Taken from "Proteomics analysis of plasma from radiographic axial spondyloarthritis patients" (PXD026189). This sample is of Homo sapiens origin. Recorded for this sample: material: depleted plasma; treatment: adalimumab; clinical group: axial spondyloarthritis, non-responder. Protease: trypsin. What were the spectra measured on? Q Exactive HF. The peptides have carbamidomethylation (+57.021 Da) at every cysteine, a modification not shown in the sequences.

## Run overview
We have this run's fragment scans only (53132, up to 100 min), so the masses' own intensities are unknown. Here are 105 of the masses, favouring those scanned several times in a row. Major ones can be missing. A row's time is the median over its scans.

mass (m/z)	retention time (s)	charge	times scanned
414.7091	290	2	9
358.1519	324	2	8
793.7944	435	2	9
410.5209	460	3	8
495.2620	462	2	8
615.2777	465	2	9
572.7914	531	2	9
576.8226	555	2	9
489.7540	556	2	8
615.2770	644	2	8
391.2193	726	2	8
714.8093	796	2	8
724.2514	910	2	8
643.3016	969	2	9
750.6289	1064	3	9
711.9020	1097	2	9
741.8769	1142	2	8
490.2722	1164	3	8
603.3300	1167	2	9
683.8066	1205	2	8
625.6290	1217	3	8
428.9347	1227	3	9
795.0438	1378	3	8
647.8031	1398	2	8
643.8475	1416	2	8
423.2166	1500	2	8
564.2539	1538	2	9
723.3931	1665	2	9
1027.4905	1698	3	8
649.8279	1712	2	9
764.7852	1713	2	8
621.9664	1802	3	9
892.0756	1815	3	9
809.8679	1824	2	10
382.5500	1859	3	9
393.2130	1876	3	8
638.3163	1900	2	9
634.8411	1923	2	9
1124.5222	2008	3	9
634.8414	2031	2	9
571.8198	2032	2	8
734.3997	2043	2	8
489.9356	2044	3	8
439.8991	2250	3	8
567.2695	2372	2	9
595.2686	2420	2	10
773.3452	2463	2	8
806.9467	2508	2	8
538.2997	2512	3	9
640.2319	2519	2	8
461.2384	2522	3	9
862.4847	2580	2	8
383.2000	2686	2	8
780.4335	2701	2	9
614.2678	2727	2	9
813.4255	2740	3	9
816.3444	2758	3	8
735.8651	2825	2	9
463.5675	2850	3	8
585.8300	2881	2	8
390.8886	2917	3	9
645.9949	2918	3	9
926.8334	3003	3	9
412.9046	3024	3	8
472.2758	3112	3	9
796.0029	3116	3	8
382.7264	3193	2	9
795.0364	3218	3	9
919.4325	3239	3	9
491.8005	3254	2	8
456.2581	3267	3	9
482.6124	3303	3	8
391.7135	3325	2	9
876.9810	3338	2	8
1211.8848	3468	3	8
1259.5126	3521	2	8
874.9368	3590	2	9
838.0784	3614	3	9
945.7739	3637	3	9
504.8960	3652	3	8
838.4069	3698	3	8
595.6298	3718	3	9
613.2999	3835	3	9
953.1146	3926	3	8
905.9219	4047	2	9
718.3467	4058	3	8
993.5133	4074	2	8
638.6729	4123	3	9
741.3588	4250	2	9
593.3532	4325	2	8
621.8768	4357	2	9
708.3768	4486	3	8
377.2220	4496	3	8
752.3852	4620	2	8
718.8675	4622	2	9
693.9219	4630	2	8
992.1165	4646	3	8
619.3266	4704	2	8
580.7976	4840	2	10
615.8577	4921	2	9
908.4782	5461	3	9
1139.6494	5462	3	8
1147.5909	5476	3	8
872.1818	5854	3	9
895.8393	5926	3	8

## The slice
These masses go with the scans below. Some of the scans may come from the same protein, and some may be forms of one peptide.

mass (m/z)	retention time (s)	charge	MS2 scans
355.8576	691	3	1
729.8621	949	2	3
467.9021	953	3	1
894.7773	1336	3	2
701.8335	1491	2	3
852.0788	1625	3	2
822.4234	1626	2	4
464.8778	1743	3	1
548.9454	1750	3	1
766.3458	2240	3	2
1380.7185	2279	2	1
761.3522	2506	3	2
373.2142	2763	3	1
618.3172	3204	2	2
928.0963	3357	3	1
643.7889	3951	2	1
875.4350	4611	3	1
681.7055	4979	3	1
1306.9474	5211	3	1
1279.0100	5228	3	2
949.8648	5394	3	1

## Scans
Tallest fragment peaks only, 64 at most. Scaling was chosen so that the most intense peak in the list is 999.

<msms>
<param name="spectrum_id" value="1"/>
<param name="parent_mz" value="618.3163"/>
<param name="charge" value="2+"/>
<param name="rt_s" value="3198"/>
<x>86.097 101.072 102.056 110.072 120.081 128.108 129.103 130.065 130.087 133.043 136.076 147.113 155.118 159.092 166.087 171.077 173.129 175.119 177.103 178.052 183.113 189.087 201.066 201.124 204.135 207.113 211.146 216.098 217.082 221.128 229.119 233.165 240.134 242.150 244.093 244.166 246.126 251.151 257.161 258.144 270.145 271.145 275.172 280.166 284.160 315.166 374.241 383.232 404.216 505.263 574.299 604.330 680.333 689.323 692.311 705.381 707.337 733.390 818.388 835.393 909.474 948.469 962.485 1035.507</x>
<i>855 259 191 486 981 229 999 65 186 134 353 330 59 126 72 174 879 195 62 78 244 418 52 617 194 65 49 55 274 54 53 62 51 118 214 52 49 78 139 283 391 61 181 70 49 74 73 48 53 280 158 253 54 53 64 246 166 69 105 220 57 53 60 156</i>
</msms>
Match: VTSIQDW(+31.99)VQK
Confidence: highly likely
Other possibilities: -
Source protein: Haptoglobin (HP, P00738)
Peak annotations: L/I immonium at 86.097; Q immonium at 101.072; y1-H2O at 129.103; y1-NH3 at 130.087; y1 at 147.113; W immonium at 159.092; a2 at 173.129; b2-H2O at 183.113; b2 at 201.124; y2-H2O at 257.161; y2-NH3 at 258.144; b3-H2O at 270.145; y2 at 275.172; y3 at 374.241; b4-H2O at 383.232; y4-H2O at 574.299; y5-H2O at 689.323; y5 at 707.337; y6 at 835.393; y7 at 948.469; y8 at 1035.507

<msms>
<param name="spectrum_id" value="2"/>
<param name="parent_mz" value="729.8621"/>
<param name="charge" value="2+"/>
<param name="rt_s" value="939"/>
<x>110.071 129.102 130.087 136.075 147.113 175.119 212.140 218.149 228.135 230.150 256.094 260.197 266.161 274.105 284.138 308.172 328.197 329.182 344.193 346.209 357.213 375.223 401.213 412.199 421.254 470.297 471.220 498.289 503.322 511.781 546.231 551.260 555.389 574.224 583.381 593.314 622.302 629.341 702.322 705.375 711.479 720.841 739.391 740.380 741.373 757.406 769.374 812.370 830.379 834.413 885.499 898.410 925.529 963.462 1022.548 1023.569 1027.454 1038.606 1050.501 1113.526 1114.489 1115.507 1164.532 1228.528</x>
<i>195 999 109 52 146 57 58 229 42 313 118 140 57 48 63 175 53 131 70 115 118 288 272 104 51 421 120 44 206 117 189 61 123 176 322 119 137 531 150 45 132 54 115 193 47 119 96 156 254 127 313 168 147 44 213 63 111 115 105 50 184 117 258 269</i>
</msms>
Match: GTDYHKQPWQAK
Confidence: almost certain
Other possibilities: -
Source protein: Complement factor B (CFB, P00751)
Peak annotations: H immonium at 110.071; y1-H2O at 129.102; y1-NH3 at 130.087; Y immonium at 136.075; y1 at 147.113; y2 at 218.149; b3-H2O at 256.094; b3 at 274.105; y3-H2O at 328.197; y3-NH3 at 329.182; y3 at 346.209; internal QPW at 412.199; y8++ at 511.781; a5 at 546.231; b5 at 574.224; y9++ at 593.314; y5 at 629.341; b6 at 702.322; y6-NH3 at 740.380; y6 at 757.406; b7-H2O at 812.370; b7 at 830.379; y7 at 885.499; y8 at 1022.548; b9 at 1113.526

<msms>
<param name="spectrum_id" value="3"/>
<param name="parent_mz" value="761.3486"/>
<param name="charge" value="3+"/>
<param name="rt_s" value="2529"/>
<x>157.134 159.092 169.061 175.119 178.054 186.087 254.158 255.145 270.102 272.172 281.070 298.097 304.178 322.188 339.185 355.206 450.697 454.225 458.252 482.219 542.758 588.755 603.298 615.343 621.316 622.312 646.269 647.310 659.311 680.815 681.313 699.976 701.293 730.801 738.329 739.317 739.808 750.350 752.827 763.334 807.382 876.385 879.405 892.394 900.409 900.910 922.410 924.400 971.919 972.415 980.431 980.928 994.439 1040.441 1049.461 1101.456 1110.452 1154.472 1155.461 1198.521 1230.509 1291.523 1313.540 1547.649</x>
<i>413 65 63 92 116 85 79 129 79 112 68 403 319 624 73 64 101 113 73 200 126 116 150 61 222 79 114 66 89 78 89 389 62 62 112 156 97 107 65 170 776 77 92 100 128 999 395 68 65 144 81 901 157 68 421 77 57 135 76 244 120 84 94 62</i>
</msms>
Match: AIHCPRPHDFEN(+0.98)GEYWPR
Confidence: almost certain
Other possibilities: -
Source protein: Complement factor B (CFB, P00751)
Peak annotations: a2 at 157.134; W immonium at 159.092; y1 at 175.119; y2-NH3 at 255.145; internal HC-CO at 270.102; y2 at 272.172; internal HC at 298.097; b3-H2O at 304.178; b3 at 322.188; a4 at 454.225; y3 at 458.252; b4 at 482.219; b9++ at 542.758; internal PRPHD at 603.298; y4 at 621.316; b11++ at 680.815; b11++ M+1 at 681.313; y16+++ at 699.976; b12++ at 738.329; y5 at 750.350; y6 at 807.382; y14-NH3++ at 892.394; y14++ at 900.910; y7 at 922.410; y15-H2O++ at 971.919; y15-NH3++ at 972.415; y15++ at 980.928; y16-H2O++ at 1040.441; y16++ at 1049.461; y9 at 1198.521; y10 at 1313.540; y12 at 1547.649

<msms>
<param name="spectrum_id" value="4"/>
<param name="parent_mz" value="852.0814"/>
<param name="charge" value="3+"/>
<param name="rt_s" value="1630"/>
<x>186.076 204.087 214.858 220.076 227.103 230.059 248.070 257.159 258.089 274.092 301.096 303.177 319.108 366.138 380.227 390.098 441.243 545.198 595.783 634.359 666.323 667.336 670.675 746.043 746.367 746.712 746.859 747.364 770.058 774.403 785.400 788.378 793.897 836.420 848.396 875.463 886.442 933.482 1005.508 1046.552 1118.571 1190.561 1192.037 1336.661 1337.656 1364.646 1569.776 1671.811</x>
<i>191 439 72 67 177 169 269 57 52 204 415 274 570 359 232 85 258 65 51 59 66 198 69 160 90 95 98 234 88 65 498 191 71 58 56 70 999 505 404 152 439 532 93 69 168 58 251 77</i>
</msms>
Match: CSAPEPSQKPPGKPCPGLAYEQR
Confidence: highly likely
Other possibilities: -
Source protein: Properdin (CFP, P27918)
Peak annotations: a2 at 220.076; internal PE at 227.103; b2-H2O at 230.059; b2 at 248.070; internal QK at 257.159; internal PC at 258.089; b3-H2O at 301.096; y2 at 303.177; b3 at 319.108; internal KPPG at 380.227; internal PSQK at 441.243; b5 at 545.198; y10++ at 595.783; y5 at 666.323; internal PEPSQK at 667.336; y20+++ at 746.043; y14++ at 785.400; y7 at 836.420; y8 at 933.482; y18++ at 1005.508; y20++ at 1118.571; y10 at 1190.561; a13 at 1336.661; b13 at 1364.646; y14 at 1569.776

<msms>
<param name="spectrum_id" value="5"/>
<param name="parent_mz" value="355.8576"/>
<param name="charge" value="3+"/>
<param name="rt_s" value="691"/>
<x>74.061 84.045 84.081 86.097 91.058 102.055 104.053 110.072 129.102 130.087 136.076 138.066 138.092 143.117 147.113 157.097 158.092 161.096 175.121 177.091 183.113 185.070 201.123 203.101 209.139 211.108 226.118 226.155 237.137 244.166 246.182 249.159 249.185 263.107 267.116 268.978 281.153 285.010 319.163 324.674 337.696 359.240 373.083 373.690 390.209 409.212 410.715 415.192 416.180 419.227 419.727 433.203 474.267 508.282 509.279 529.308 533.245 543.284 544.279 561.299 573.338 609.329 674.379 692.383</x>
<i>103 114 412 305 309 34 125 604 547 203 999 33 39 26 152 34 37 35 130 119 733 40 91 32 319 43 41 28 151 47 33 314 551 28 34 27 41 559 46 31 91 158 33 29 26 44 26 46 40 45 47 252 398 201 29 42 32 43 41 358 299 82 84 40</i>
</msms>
Match: EVYIKNGDK
Confidence: almost certain
Other possibilities: -
Source protein: Complement factor B (CFB, P00751)
Peak annotations: y1++ at 74.061; E-H2O immonium at 84.045; K-NH3 immonium at 84.081; L/I immonium at 86.097; a1 at 102.055; y1-H2O at 129.102; y1-NH3 at 130.087; Y immonium at 136.076; y1 at 147.113; a2 at 201.123; b2-H2O at 211.108; y5++ at 281.153; y3 at 319.163; y6++ at 337.696; y7-NH3++ at 410.715; y4-H2O at 415.192; y4-NH3 at 416.180; y7++ at 419.227; y7++ M+1 at 419.727; y4 at 433.203; y5-H2O at 543.284; y5-NH3 at 544.279; y5 at 561.299; y6 at 674.379

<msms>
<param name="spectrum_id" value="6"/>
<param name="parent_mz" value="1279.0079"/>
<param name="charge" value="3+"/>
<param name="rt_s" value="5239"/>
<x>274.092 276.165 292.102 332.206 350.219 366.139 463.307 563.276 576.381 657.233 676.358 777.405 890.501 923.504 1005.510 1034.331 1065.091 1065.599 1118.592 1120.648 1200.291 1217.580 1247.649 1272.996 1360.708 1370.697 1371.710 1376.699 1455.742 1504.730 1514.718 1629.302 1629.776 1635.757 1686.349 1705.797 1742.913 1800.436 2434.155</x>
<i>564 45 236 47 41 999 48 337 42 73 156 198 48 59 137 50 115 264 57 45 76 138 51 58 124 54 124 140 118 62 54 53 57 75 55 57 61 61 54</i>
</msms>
Match: HVIILMTDGLHNMGGDPITVIDEIRDLLYIGKDR picked at isotope +2
Confidence: about even
Other possibilities: -
Source protein: Complement factor B (CFB, P00751), if the peptide is right
Peak annotations: b3-H2O at 332.206; b3 at 350.219; b4 at 463.307; b5 at 576.381; b8 at 923.504; y18++ at 1065.091; y18++ M+1 at 1065.599; y24++ at 1370.697; y26++ at 1455.742; y27-NH3++ at 1504.730; y29++ at 1629.302

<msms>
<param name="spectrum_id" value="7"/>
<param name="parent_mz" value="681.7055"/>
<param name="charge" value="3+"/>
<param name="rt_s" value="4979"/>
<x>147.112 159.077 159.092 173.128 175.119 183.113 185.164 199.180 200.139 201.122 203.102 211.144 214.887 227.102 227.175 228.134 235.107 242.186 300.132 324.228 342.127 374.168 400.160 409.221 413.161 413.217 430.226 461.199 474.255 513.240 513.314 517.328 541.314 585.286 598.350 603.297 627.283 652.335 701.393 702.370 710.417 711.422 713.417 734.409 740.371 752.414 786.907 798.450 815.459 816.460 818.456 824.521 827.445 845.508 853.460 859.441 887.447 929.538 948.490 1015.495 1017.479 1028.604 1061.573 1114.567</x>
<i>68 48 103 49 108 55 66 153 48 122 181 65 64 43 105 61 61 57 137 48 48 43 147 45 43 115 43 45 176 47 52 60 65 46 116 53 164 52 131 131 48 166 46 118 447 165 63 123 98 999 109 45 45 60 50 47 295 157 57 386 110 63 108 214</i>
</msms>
Match: DFHINLFQVLPW(+15.99)LKEK
Confidence: more likely than not
Other possibilities: DFHINLFQVLP(+15.99)WLKEK [less likely]
Source protein: Complement factor B (CFB, P00751), if the peptide is right
Peak annotations (best match): y1 at 147.112; W immonium at 159.092; internal IN-CO at 200.139; internal LP at 211.144; internal IN at 228.134; a2 at 235.107; internal LK at 242.186; internal PW(+15.99) at 300.132; b3 at 400.160; internal LPW(+15.99) at 413.217; b4 at 513.240; y4 at 517.328; internal PW(+15.99)LK at 541.314; b5 at 627.283; y5-H2O at 701.393; y5-NH3 at 702.370; b6 at 740.371; y6-H2O at 798.450; y6 at 816.460; a7 at 859.441; b7 at 887.447; y7 at 929.538; b8 at 1015.495; y8 at 1028.604; b9 at 1114.567

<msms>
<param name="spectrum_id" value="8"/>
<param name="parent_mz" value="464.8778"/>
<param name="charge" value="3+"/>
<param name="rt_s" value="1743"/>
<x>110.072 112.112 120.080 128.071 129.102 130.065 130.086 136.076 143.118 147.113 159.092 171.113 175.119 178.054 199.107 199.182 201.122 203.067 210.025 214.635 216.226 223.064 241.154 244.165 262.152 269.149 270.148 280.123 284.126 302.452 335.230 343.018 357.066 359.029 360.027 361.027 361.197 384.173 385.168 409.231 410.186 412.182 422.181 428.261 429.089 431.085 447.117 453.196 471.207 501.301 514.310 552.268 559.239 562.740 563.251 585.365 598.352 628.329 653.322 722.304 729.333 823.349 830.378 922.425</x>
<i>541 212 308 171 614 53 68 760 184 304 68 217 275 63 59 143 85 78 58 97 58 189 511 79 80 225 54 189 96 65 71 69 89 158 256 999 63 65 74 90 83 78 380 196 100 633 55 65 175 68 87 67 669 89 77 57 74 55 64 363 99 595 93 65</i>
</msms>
Match: (+26.02)-LEDSVTYHCSR
Confidence: highly likely
Other possibilities: -
Source protein: Complement factor B (CFB, P00751)
Peak annotations: H immonium at 110.072; a1 at 112.112; Y immonium at 136.076; y1 at 175.119; internal VT at 201.122; internal DS at 203.067; a2 at 241.154; y2 at 262.152; b2 at 269.149; y4++ at 280.123; b3 at 384.173; y6++ at 412.182; y3 at 422.181; b4-H2O at 453.196; b4 at 471.207; b5-H2O at 552.268; y4 at 559.239; y9++ at 562.740; b6-H2O at 653.322; y5 at 722.304; y6 at 823.349; y7 at 922.425

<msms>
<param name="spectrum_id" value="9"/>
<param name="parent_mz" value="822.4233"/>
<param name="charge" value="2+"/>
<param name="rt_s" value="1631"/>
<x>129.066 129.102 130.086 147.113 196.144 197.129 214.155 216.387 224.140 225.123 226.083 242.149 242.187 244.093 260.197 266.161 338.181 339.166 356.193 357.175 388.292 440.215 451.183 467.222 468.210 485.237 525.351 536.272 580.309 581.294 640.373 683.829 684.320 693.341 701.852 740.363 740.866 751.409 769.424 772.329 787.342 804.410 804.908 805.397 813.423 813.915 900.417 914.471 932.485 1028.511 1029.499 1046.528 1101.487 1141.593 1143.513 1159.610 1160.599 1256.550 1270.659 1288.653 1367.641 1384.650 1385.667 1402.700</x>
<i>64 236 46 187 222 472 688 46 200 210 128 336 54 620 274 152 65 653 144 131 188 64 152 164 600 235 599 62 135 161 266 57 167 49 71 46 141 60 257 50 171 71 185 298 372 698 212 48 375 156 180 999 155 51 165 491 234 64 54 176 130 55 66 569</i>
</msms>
Match: QLNEINYEDHKLK
Confidence: almost certain
Other possibilities: -
Source protein: Complement factor B (CFB, P00751)
Peak annotations: y1-H2O at 129.102; y1-NH3 at 130.086; y1 at 147.113; a2 at 214.155; b2-H2O at 224.140; b2-NH3 at 225.123; internal NE-H2O at 226.083; b2 at 242.149; y2-H2O at 242.187; internal NE at 244.093; y2 at 260.197; internal HK at 266.161; b3-H2O at 338.181; b3-NH3 at 339.166; b3 at 356.193; internal LNE at 357.175; y3 at 388.292; b4-H2O at 467.222; b4-NH3 at 468.210; b4 at 485.237; y4 at 525.351; y9++ at 580.309; b5-NH3 at 581.294; y5 at 640.373; b11-H2O++ at 683.829; b11-NH3++ at 684.320; y11-NH3++ at 693.341; y11++ at 701.852; b12-H2O++ at 740.363; y6-H2O at 751.409; y6 at 769.424; prec-H2O++ at 813.423; prec-NH3++ at 813.915; y7-H2O at 914.471; y7 at 932.485; y8-H2O at 1028.511; y8-NH3 at 1029.499; y8 at 1046.528; b9-H2O at 1101.487; y9-H2O at 1141.593; y9 at 1159.610; b10 at 1256.550; y10 at 1288.653; b11 at 1384.650; y11-NH3 at 1385.667; y11 at 1402.700

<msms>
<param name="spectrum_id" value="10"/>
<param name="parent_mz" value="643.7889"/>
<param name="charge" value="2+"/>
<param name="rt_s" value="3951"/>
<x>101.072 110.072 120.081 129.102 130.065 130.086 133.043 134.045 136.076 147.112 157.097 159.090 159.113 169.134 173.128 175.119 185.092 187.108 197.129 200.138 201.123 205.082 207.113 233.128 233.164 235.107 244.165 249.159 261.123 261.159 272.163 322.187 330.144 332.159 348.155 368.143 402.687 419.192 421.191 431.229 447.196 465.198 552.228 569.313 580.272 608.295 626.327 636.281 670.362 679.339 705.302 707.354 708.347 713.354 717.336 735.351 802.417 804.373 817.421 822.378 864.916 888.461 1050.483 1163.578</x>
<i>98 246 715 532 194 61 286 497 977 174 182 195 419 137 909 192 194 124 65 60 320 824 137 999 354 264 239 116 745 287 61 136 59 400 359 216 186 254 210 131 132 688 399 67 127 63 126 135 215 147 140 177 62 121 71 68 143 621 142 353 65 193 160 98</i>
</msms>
Match: FLCTGGVSPYAD
Confidence: almost certain
Other possibilities: -
Source protein: Complement factor B (CFB, P00751)
Peak annotations: F immonium at 120.081; C(cam) immonium at 133.043; y1 at 134.045; Y immonium at 136.076; y2 at 205.082; a2 at 233.164; b2 at 261.159; internal SPY-H2O at 330.144; internal PYA at 332.159; internal SPY at 348.155; y3 at 368.143; internal SPYA at 419.192; b3 at 421.191; y4 at 465.198; y5 at 552.228; b6 at 636.281; a7 at 707.354; b7-H2O at 717.336; b7 at 735.351; b8-H2O at 804.373; b8 at 822.378

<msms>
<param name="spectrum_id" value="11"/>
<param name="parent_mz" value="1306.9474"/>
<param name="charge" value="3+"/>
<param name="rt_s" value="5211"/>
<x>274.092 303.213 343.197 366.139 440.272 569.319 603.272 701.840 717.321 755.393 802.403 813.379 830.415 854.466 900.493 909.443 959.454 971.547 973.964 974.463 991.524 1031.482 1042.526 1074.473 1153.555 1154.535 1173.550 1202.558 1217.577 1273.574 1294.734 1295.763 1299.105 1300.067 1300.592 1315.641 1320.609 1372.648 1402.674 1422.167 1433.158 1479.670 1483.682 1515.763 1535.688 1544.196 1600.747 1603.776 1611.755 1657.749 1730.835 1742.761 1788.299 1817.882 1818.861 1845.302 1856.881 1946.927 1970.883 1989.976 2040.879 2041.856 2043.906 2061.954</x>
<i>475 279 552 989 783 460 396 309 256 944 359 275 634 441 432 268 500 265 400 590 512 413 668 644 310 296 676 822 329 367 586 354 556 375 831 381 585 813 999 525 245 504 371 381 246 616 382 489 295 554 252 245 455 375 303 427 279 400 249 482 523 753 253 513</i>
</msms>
Match: VKDMENLEDVFYQMIDESQSLSLCGMVWEHRK picked at isotope +2
Confidence: almost certain
Other possibilities: -
Source protein: Complement factor B (CFB, P00751)
Peak annotations: y2 at 303.213; b3 at 343.197; y3 at 440.272; y4 at 569.319; b5 at 603.272; y11++ at 701.840; b6 at 717.321; y5 at 755.393; b7-NH3 at 813.379; b7 at 830.415; y6 at 854.466; y15++ at 909.443; b8 at 959.454; y16++ at 973.964; y16++ M+1 at 974.463; y17++ at 1031.482; y8 at 1042.526; b9 at 1074.473; y19++ at 1153.555; b10 at 1173.550; y9 at 1202.558; y20++ at 1217.577; y21++ at 1299.105; prec-NH3+++ at 1300.592; y10 at 1315.641; b11 at 1320.609; y22++ at 1372.648; y11 at 1402.674; y23++ at 1422.167; y24++ at 1479.670; b12 at 1483.682; y12 at 1515.763; y25-NH3++ at 1535.688; y25++ at 1544.196; y26++ at 1600.747; b13 at 1611.755; y27++ at 1657.749; y14 at 1730.835; b14 at 1742.761; y15 at 1817.882; y30++ at 1845.302; y16 at 1946.927; b16 at 1970.883; y17-H2O at 2043.906; y17 at 2061.954

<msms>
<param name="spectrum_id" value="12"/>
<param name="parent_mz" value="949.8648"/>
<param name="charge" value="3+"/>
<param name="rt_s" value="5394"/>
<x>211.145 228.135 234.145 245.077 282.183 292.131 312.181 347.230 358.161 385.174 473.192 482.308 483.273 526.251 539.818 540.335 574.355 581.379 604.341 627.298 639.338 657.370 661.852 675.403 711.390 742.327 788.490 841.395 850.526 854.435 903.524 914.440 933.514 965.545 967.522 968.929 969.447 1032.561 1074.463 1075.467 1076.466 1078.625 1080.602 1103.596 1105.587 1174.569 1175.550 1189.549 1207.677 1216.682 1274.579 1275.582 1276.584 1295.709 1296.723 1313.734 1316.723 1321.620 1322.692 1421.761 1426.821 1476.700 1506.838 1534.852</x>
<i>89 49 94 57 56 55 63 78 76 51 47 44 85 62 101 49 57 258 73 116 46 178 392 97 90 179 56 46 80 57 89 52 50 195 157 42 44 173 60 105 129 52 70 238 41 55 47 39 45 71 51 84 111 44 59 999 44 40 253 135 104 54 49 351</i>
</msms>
Match: no peptide assigned

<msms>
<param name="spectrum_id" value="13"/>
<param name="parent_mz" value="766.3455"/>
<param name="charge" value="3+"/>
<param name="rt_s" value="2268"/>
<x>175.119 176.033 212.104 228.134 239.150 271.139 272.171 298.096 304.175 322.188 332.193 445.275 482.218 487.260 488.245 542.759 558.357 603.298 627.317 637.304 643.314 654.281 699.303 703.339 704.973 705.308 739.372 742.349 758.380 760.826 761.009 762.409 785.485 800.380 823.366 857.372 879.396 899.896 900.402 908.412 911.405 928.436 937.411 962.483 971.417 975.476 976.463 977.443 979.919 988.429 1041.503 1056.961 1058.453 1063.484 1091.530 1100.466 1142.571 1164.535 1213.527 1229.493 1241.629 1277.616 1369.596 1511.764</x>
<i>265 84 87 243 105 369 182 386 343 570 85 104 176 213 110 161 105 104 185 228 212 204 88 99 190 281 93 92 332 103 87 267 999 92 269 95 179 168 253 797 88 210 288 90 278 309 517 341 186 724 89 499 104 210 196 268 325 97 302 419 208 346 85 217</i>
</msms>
Relative to scan 3, the neutral mass is about 14.99 Da heavier. The peaks in common include scan 3's b3, b4, b9++, y1 and y2. Moved by the same mass, divided by the ion's charge: scan 3's y7 to 937.411, y9 to 1213.527, y14++ to 908.412, y15++ to 988.429, y16++ to 1056.961.
Match: AIHCPRPHDFENGEYW(+15.99)PR
Confidence: more likely than not
Other possibilities: -
Source protein: Complement factor B (CFB, P00751), if the peptide is right
Peak annotations: y1 at 175.119; y2 at 272.171; b3-H2O at 304.175; b3 at 322.188; b4 at 482.218; b9++ at 542.759; internal PRPHD at 603.298; y4 at 637.304; y16+++ at 704.973; y16+++ M+1 at 705.308; y6 at 823.366; y14-NH3++ at 899.896; y14-NH3++ M+1 at 900.402; y14++ at 908.412; y7 at 937.411; y15-NH3++ at 979.919; y15++ at 988.429; y16++ at 1056.961; y9 at 1213.527

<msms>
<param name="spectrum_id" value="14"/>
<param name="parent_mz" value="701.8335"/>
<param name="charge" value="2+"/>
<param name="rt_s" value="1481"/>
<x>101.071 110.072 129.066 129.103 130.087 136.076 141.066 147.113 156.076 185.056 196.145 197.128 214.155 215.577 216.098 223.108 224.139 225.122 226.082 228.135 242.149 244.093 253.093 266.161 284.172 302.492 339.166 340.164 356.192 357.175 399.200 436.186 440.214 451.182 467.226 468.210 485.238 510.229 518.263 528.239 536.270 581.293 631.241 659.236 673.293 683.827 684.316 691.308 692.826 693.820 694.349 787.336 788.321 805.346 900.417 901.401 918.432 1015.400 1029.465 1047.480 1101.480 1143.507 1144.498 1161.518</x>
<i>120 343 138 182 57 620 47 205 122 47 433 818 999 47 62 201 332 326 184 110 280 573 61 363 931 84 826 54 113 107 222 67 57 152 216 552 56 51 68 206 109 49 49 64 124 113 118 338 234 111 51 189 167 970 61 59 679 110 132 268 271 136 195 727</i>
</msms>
Compared with scan 9, this peptide measures about 241.18 Da lighter. Shared peaks include that scan's b2, b3, b4 and y1. Shifted by that mass: scan 9's y4 to 284.172 (y2 here), y5 to 399.200 (y3 here), y6 to 528.239 (y4 here), y7 to 691.308 (y5 here), y8 to 805.346 (y6 here).
Match: QLNEINYEDHK
Confidence: almost certain
Other possibilities: -
Source protein: Complement factor B (CFB, P00751)
Peak annotations: a1 at 101.071; H immonium at 110.072; y1-H2O at 129.103; y1-NH3 at 130.087; Y immonium at 136.076; y1 at 147.113; a2 at 214.155; internal NE-CO at 216.098; b2-H2O at 224.139; b2-NH3 at 225.122; internal NE-H2O at 226.082; internal LN at 228.135; b2 at 242.149; internal NE at 244.093; internal DH at 253.093; y2-H2O at 266.161; y2 at 284.172; b3-NH3 at 339.166; b3 at 356.192; internal LNE at 357.175; y3 at 399.200; b4-H2O at 467.226; b4-NH3 at 468.210; b4 at 485.238; y4-H2O at 510.229; y4 at 528.239; b5-NH3 at 581.293; y5-H2O at 673.293; y5 at 691.308; prec-H2O++ at 692.826; b6-H2O at 694.349; y6-H2O at 787.336; y6-NH3 at 788.321; y6 at 805.346; y7-H2O at 900.417; y7-NH3 at 901.401; y7 at 918.432; y8-H2O at 1029.465; y8 at 1047.480; b9-H2O at 1101.480; y9-H2O at 1143.507; y9-NH3 at 1144.498; y9 at 1161.518

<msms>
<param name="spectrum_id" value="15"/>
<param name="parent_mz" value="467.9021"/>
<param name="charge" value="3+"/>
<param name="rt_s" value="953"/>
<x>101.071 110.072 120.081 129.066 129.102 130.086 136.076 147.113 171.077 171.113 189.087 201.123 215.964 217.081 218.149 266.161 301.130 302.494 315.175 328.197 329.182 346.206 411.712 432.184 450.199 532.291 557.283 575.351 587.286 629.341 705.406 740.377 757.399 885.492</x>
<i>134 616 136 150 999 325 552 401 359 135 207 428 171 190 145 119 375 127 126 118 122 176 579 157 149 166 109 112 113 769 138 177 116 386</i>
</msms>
Relative to scan 2, this peptide measures about 57.03 Da lighter. The peaks in common include scan 2's y1, y2, y3, y5, y6 and y7. Moved by the same mass: that scan's b3 to 217.081 (b2 here).
Match: TDYHKQPWQAK
Confidence: almost certain
Other possibilities: -
Source protein: Complement factor B (CFB, P00751)
Peak annotations: Q immonium at 101.071; H immonium at 110.072; y1-H2O at 129.102; y1-NH3 at 130.086; Y immonium at 136.076; y1 at 147.113; a2 at 189.087; y2-NH3 at 201.123; b2 at 217.081; y2 at 218.149; internal HK at 266.161; internal YH at 301.130; y5++ at 315.175; y3-H2O at 328.197; y3-NH3 at 329.182; y3 at 346.206; y4 at 532.291; internal YHKQ at 557.283; y5 at 629.341; y6-NH3 at 740.377; y6 at 757.399; y7 at 885.492

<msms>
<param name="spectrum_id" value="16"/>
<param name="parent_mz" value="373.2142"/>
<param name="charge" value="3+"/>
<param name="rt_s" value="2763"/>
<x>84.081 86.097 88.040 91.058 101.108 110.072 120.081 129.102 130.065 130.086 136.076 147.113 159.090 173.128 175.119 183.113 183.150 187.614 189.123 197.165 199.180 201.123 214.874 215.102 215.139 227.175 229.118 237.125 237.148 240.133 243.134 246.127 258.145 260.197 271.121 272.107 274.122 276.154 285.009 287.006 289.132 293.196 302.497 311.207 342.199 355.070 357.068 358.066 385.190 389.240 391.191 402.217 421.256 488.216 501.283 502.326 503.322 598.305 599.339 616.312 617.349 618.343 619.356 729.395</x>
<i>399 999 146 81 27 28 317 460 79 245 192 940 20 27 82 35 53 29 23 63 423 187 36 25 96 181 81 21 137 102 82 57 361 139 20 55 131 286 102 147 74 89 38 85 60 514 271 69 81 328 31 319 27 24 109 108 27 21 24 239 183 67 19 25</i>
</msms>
Match: KCLVN(+0.98)LIEK
Confidence: almost certain
Other possibilities: -
Source protein: Complement factor B (CFB, P00751)
Peak annotations: K-NH3 immonium at 84.081; L/I immonium at 86.097; a1 at 101.108; y1-H2O at 129.102; y1-NH3 at 130.086; y1 at 147.113; internal LI-CO at 199.180; internal N(+0.98)L-CO at 201.123; internal VN(+0.98) at 215.102; internal IE-CO at 215.139; internal LI at 227.175; internal N(+0.98)L at 229.118; internal IE at 243.134; internal CL-CO at 246.127; y2-H2O at 258.145; b2-H2O at 271.121; b2-NH3 at 272.107; internal CL at 274.122; y2 at 276.154; b2 at 289.132; internal N(+0.98)LI at 342.199; b3-NH3 at 385.190; y3 at 389.240; b3 at 402.217; internal CLVN(+0.98) at 488.216; b4 at 501.283; y4 at 502.326; b5-H2O at 598.305; y5-H2O at 599.339; b5 at 616.312; y5 at 617.349; b6 at 729.395

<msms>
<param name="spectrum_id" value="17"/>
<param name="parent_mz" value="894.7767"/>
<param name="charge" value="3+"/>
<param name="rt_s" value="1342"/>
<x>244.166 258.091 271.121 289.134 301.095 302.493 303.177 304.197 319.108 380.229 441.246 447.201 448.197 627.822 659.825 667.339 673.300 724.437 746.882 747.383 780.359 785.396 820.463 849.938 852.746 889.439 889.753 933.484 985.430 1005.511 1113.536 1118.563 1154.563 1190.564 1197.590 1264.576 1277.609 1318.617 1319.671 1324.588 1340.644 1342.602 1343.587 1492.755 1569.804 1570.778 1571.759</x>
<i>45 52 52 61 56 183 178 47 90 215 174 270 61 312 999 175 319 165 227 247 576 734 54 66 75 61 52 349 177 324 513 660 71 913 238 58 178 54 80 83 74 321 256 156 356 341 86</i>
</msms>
Relative to scan 4, the neutral mass is about 128.09 Da heavier. Shared peaks include scan 4's y2, y8, y10, y14, y14++, y18++ and y20++. Moved by the same mass, divided by the ion's charge: that scan's b3 to 447.201 (b4 here), b5 to 673.300 (b6 here), b13 to 1492.755 (b14 here), y10++ to 659.825 (y11++ here).
Match: KCSAPEPSQKPPGKPCPGLAYEQR
Confidence: highly likely
Other possibilities: -
Source protein: Properdin (CFP, P27918)
Peak annotations: internal PC at 258.091; b2-H2O at 271.121; b2 at 289.134; internal CSA-H2O at 301.095; y2 at 303.177; internal CSA at 319.108; internal KPPG at 380.229; internal PSQK at 441.246; b4 at 447.201; y11++ at 659.825; internal PEPSQK at 667.339; b6 at 673.300; b14++ at 746.882; b14++ M+1 at 747.383; y14++ at 785.396; y8 at 933.484; b9 at 985.430; y18++ at 1005.511; b10 at 1113.536; y20++ at 1118.563; y10 at 1190.564; y22++ at 1197.590; y23++ at 1277.609; b14 at 1492.755; y14 at 1569.804

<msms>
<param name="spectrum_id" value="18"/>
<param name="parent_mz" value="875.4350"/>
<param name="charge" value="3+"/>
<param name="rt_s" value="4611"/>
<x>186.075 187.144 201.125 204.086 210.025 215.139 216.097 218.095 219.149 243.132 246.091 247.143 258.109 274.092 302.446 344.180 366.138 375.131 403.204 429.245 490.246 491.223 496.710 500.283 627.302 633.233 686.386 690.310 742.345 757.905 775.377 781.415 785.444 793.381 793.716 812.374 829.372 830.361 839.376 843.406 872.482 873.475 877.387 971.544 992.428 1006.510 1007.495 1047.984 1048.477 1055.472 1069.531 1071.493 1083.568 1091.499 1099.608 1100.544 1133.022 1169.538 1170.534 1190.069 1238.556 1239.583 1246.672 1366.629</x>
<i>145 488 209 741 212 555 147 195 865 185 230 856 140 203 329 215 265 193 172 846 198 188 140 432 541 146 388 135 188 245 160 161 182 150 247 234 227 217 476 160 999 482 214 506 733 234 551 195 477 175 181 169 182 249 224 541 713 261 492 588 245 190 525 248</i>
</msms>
Match: VFIGINDLEKEGAFVYSDHSPMR
Confidence: almost certain
Other possibilities: -
Source protein: Collectin-11 (COLEC11, Q9BWP8)
Peak annotations: a2 at 219.149; b2 at 247.143; internal EGA at 258.109; y3 at 403.204; y4 at 490.246; y8++ at 496.710; y5 at 627.302; y21+++ at 793.381; y21+++ M+1 at 793.716; y14++ at 812.374; y7 at 829.372; b8 at 872.482; y8 at 992.428; y18++ at 1047.984; y18++ M+1 at 1048.477; y9 at 1091.499; y20++ at 1133.022; y10 at 1238.556; y12 at 1366.629

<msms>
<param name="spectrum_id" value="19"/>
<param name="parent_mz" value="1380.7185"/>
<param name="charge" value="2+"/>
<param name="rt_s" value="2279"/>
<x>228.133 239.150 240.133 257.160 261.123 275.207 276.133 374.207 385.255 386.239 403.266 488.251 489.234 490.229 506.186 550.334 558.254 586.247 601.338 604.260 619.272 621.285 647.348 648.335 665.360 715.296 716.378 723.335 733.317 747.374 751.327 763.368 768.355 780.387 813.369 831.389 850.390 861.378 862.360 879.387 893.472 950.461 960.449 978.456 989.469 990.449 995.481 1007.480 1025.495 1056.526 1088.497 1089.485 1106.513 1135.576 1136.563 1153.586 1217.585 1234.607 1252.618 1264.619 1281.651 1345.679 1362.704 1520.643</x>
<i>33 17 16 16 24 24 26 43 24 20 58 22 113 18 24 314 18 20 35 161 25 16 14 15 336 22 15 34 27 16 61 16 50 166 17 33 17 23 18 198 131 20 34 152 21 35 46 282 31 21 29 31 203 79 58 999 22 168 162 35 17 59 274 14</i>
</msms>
Match: IWFTAQRLKQGISWSPEEIEDAR
Confidence: less likely
Other possibilities: LGGAGEDGKRPQPLWHVGSPFALGANK picked at isotope +1 [less likely]; LGGAGEDGKRPQPLWHVGSPFALGAN(+0.98)K [less likely]; LGGAGEDGKRPQ(+0.98)PLWHVGSPFALGANK [less likely]
Peak annotations (best match): y4 at 490.229; b6 at 747.374; y7 at 861.378; b15-NH3++ at 893.472

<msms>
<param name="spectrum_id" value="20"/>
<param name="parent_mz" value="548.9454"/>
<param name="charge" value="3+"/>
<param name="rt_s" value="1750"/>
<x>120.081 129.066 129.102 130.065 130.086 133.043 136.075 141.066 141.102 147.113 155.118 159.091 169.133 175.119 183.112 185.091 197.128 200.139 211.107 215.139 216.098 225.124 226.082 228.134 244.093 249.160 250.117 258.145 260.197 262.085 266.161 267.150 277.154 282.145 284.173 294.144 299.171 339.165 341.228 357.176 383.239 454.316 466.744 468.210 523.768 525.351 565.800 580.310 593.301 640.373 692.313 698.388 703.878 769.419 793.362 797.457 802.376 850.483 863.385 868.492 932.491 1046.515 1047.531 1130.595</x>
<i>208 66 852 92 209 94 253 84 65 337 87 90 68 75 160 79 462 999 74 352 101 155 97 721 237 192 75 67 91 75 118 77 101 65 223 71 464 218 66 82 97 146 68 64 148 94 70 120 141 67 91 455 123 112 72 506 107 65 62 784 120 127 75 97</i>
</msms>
Compared with scan 9, this peptide measures about 0.98 Da heavier. Shared peaks include scan 9's y1, y2, y4, y5, y6, y7, y8 and y9++. Moved by the same mass: scan 9's b3 to 357.176.
Match: Q(+0.98)LNEINYEDHKLK
Confidence: about even
Other possibilities: QLN(+0.98)EINYEDHKLK [about even]
Source protein: Complement factor B (CFB, P00751)
Peak annotations (best match): y1-H2O at 129.102; y1-NH3 at 130.086; Y immonium at 136.075; y1 at 147.113; a2 at 215.139; b2-H2O at 225.124; y2 at 260.197; b3-H2O at 339.165; b3 at 357.176; y7++ at 466.744; b4-H2O at 468.210; y8++ at 523.768; y4 at 525.351; y9++ at 580.310; y5 at 640.373; y6 at 769.419; y7 at 932.491; y8 at 1046.515

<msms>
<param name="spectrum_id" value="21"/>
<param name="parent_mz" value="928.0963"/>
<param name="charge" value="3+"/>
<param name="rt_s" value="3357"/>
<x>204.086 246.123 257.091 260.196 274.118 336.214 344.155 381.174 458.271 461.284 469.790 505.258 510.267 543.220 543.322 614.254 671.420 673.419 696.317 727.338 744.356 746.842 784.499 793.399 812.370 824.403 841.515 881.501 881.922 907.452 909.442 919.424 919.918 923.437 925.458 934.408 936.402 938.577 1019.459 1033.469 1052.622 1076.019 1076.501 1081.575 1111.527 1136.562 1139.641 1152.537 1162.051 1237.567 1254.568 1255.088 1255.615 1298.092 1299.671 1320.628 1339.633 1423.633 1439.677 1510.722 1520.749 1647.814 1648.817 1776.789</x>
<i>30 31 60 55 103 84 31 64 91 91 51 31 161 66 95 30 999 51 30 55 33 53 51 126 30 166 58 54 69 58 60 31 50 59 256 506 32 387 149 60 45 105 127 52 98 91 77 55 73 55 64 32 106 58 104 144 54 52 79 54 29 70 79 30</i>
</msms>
Match: WSGQTAICDN(+0.98)GAGYCSNPGIPIGTRK picked at isotope +1
Confidence: highly likely
Other possibilities: -
Source protein: Complement factor B (CFB, P00751)
Peak annotations: a2 at 246.123; b2 at 274.118; y6++ at 336.214; y4 at 461.284; y9++ at 469.790; b5-NH3 at 543.220; b6-NH3 at 614.254; y6 at 671.420; b7-NH3 at 727.338; b7 at 744.356; y7 at 784.499; y16++ at 824.403; y8 at 841.515; y17++ at 881.922; y9 at 938.577; y19++ at 1019.459; y10 at 1052.622; y20++ at 1076.019; y21++ at 1111.527; y11 at 1139.641; y22++ at 1162.051; y24++ at 1254.568; y25++ at 1298.092; y12 at 1299.671; y16 at 1647.814; y16 M+1 at 1648.817

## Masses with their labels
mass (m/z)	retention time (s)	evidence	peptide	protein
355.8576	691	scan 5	EVYIKNGDK	CFB
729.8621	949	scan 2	GTDYHKQPWQAK	CFB
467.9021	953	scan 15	TDYHKQPWQAK	CFB
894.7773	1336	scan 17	KCSAPEPSQKPPGKPCPGLAYEQR	CFP
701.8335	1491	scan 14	QLNEINYEDHK	CFB
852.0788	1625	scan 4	CSAPEPSQKPPGKPCPGLAYEQR	CFP
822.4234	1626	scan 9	QLNEINYEDHKLK	CFB
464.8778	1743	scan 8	(+26.02)-LEDSVTYHCSR	CFB
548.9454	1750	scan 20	Q(+0.98)LNEINYEDHKLK (site uncertain)	CFB
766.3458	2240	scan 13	AIHCPRPHDFENGEYW(+15.99)PR (uncertain)	CFB, if the peptide is right
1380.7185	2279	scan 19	IWFTAQRLKQGISWSPEEIEDAR (only a guess)	-
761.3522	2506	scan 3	AIHCPRPHDFEN(+0.98)GEYWPR	CFB
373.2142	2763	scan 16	KCLVN(+0.98)LIEK	CFB
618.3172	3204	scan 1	VTSIQDW(+31.99)VQK	HP
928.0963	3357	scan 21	WSGQTAICDN(+0.98)GAGYCSNPGIPIGTRK picked at isotope +1	CFB
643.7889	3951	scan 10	FLCTGGVSPYAD	CFB
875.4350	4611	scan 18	VFIGINDLEKEGAFVYSDHSPMR	COLEC11
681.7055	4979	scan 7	DFHINLFQVLPW(+15.99)LKEK (uncertain)	CFB, if the peptide is right
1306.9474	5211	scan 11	VKDMENLEDVFYQMIDESQSLSLCGMVWEHRK picked at isotope +2	CFB
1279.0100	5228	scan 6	HVIILMTDGLHNMGGDPITVIDEIRDLLYIGKDR picked at isotope +2 (uncertain)	CFB, if the peptide is right
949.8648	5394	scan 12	unlabelled	-

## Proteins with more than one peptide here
- Scans 2, 3, 5, 8, 9, 10, 11, 14, 15, 16, 20 and 21: 11 peptides of Complement factor B (CFB, P00751). These scans cover residues 100-117, 151-176, 183-193, 291-299, 338-350, 455-498, 644-652 and 680-691 of its 764 residues. Scans 6, 7 and 13 may belong here too.
- Scans 4 and 17: 2 peptides of Properdin (CFP, P27918). These scans cover residues 223-246 of its 469 residues.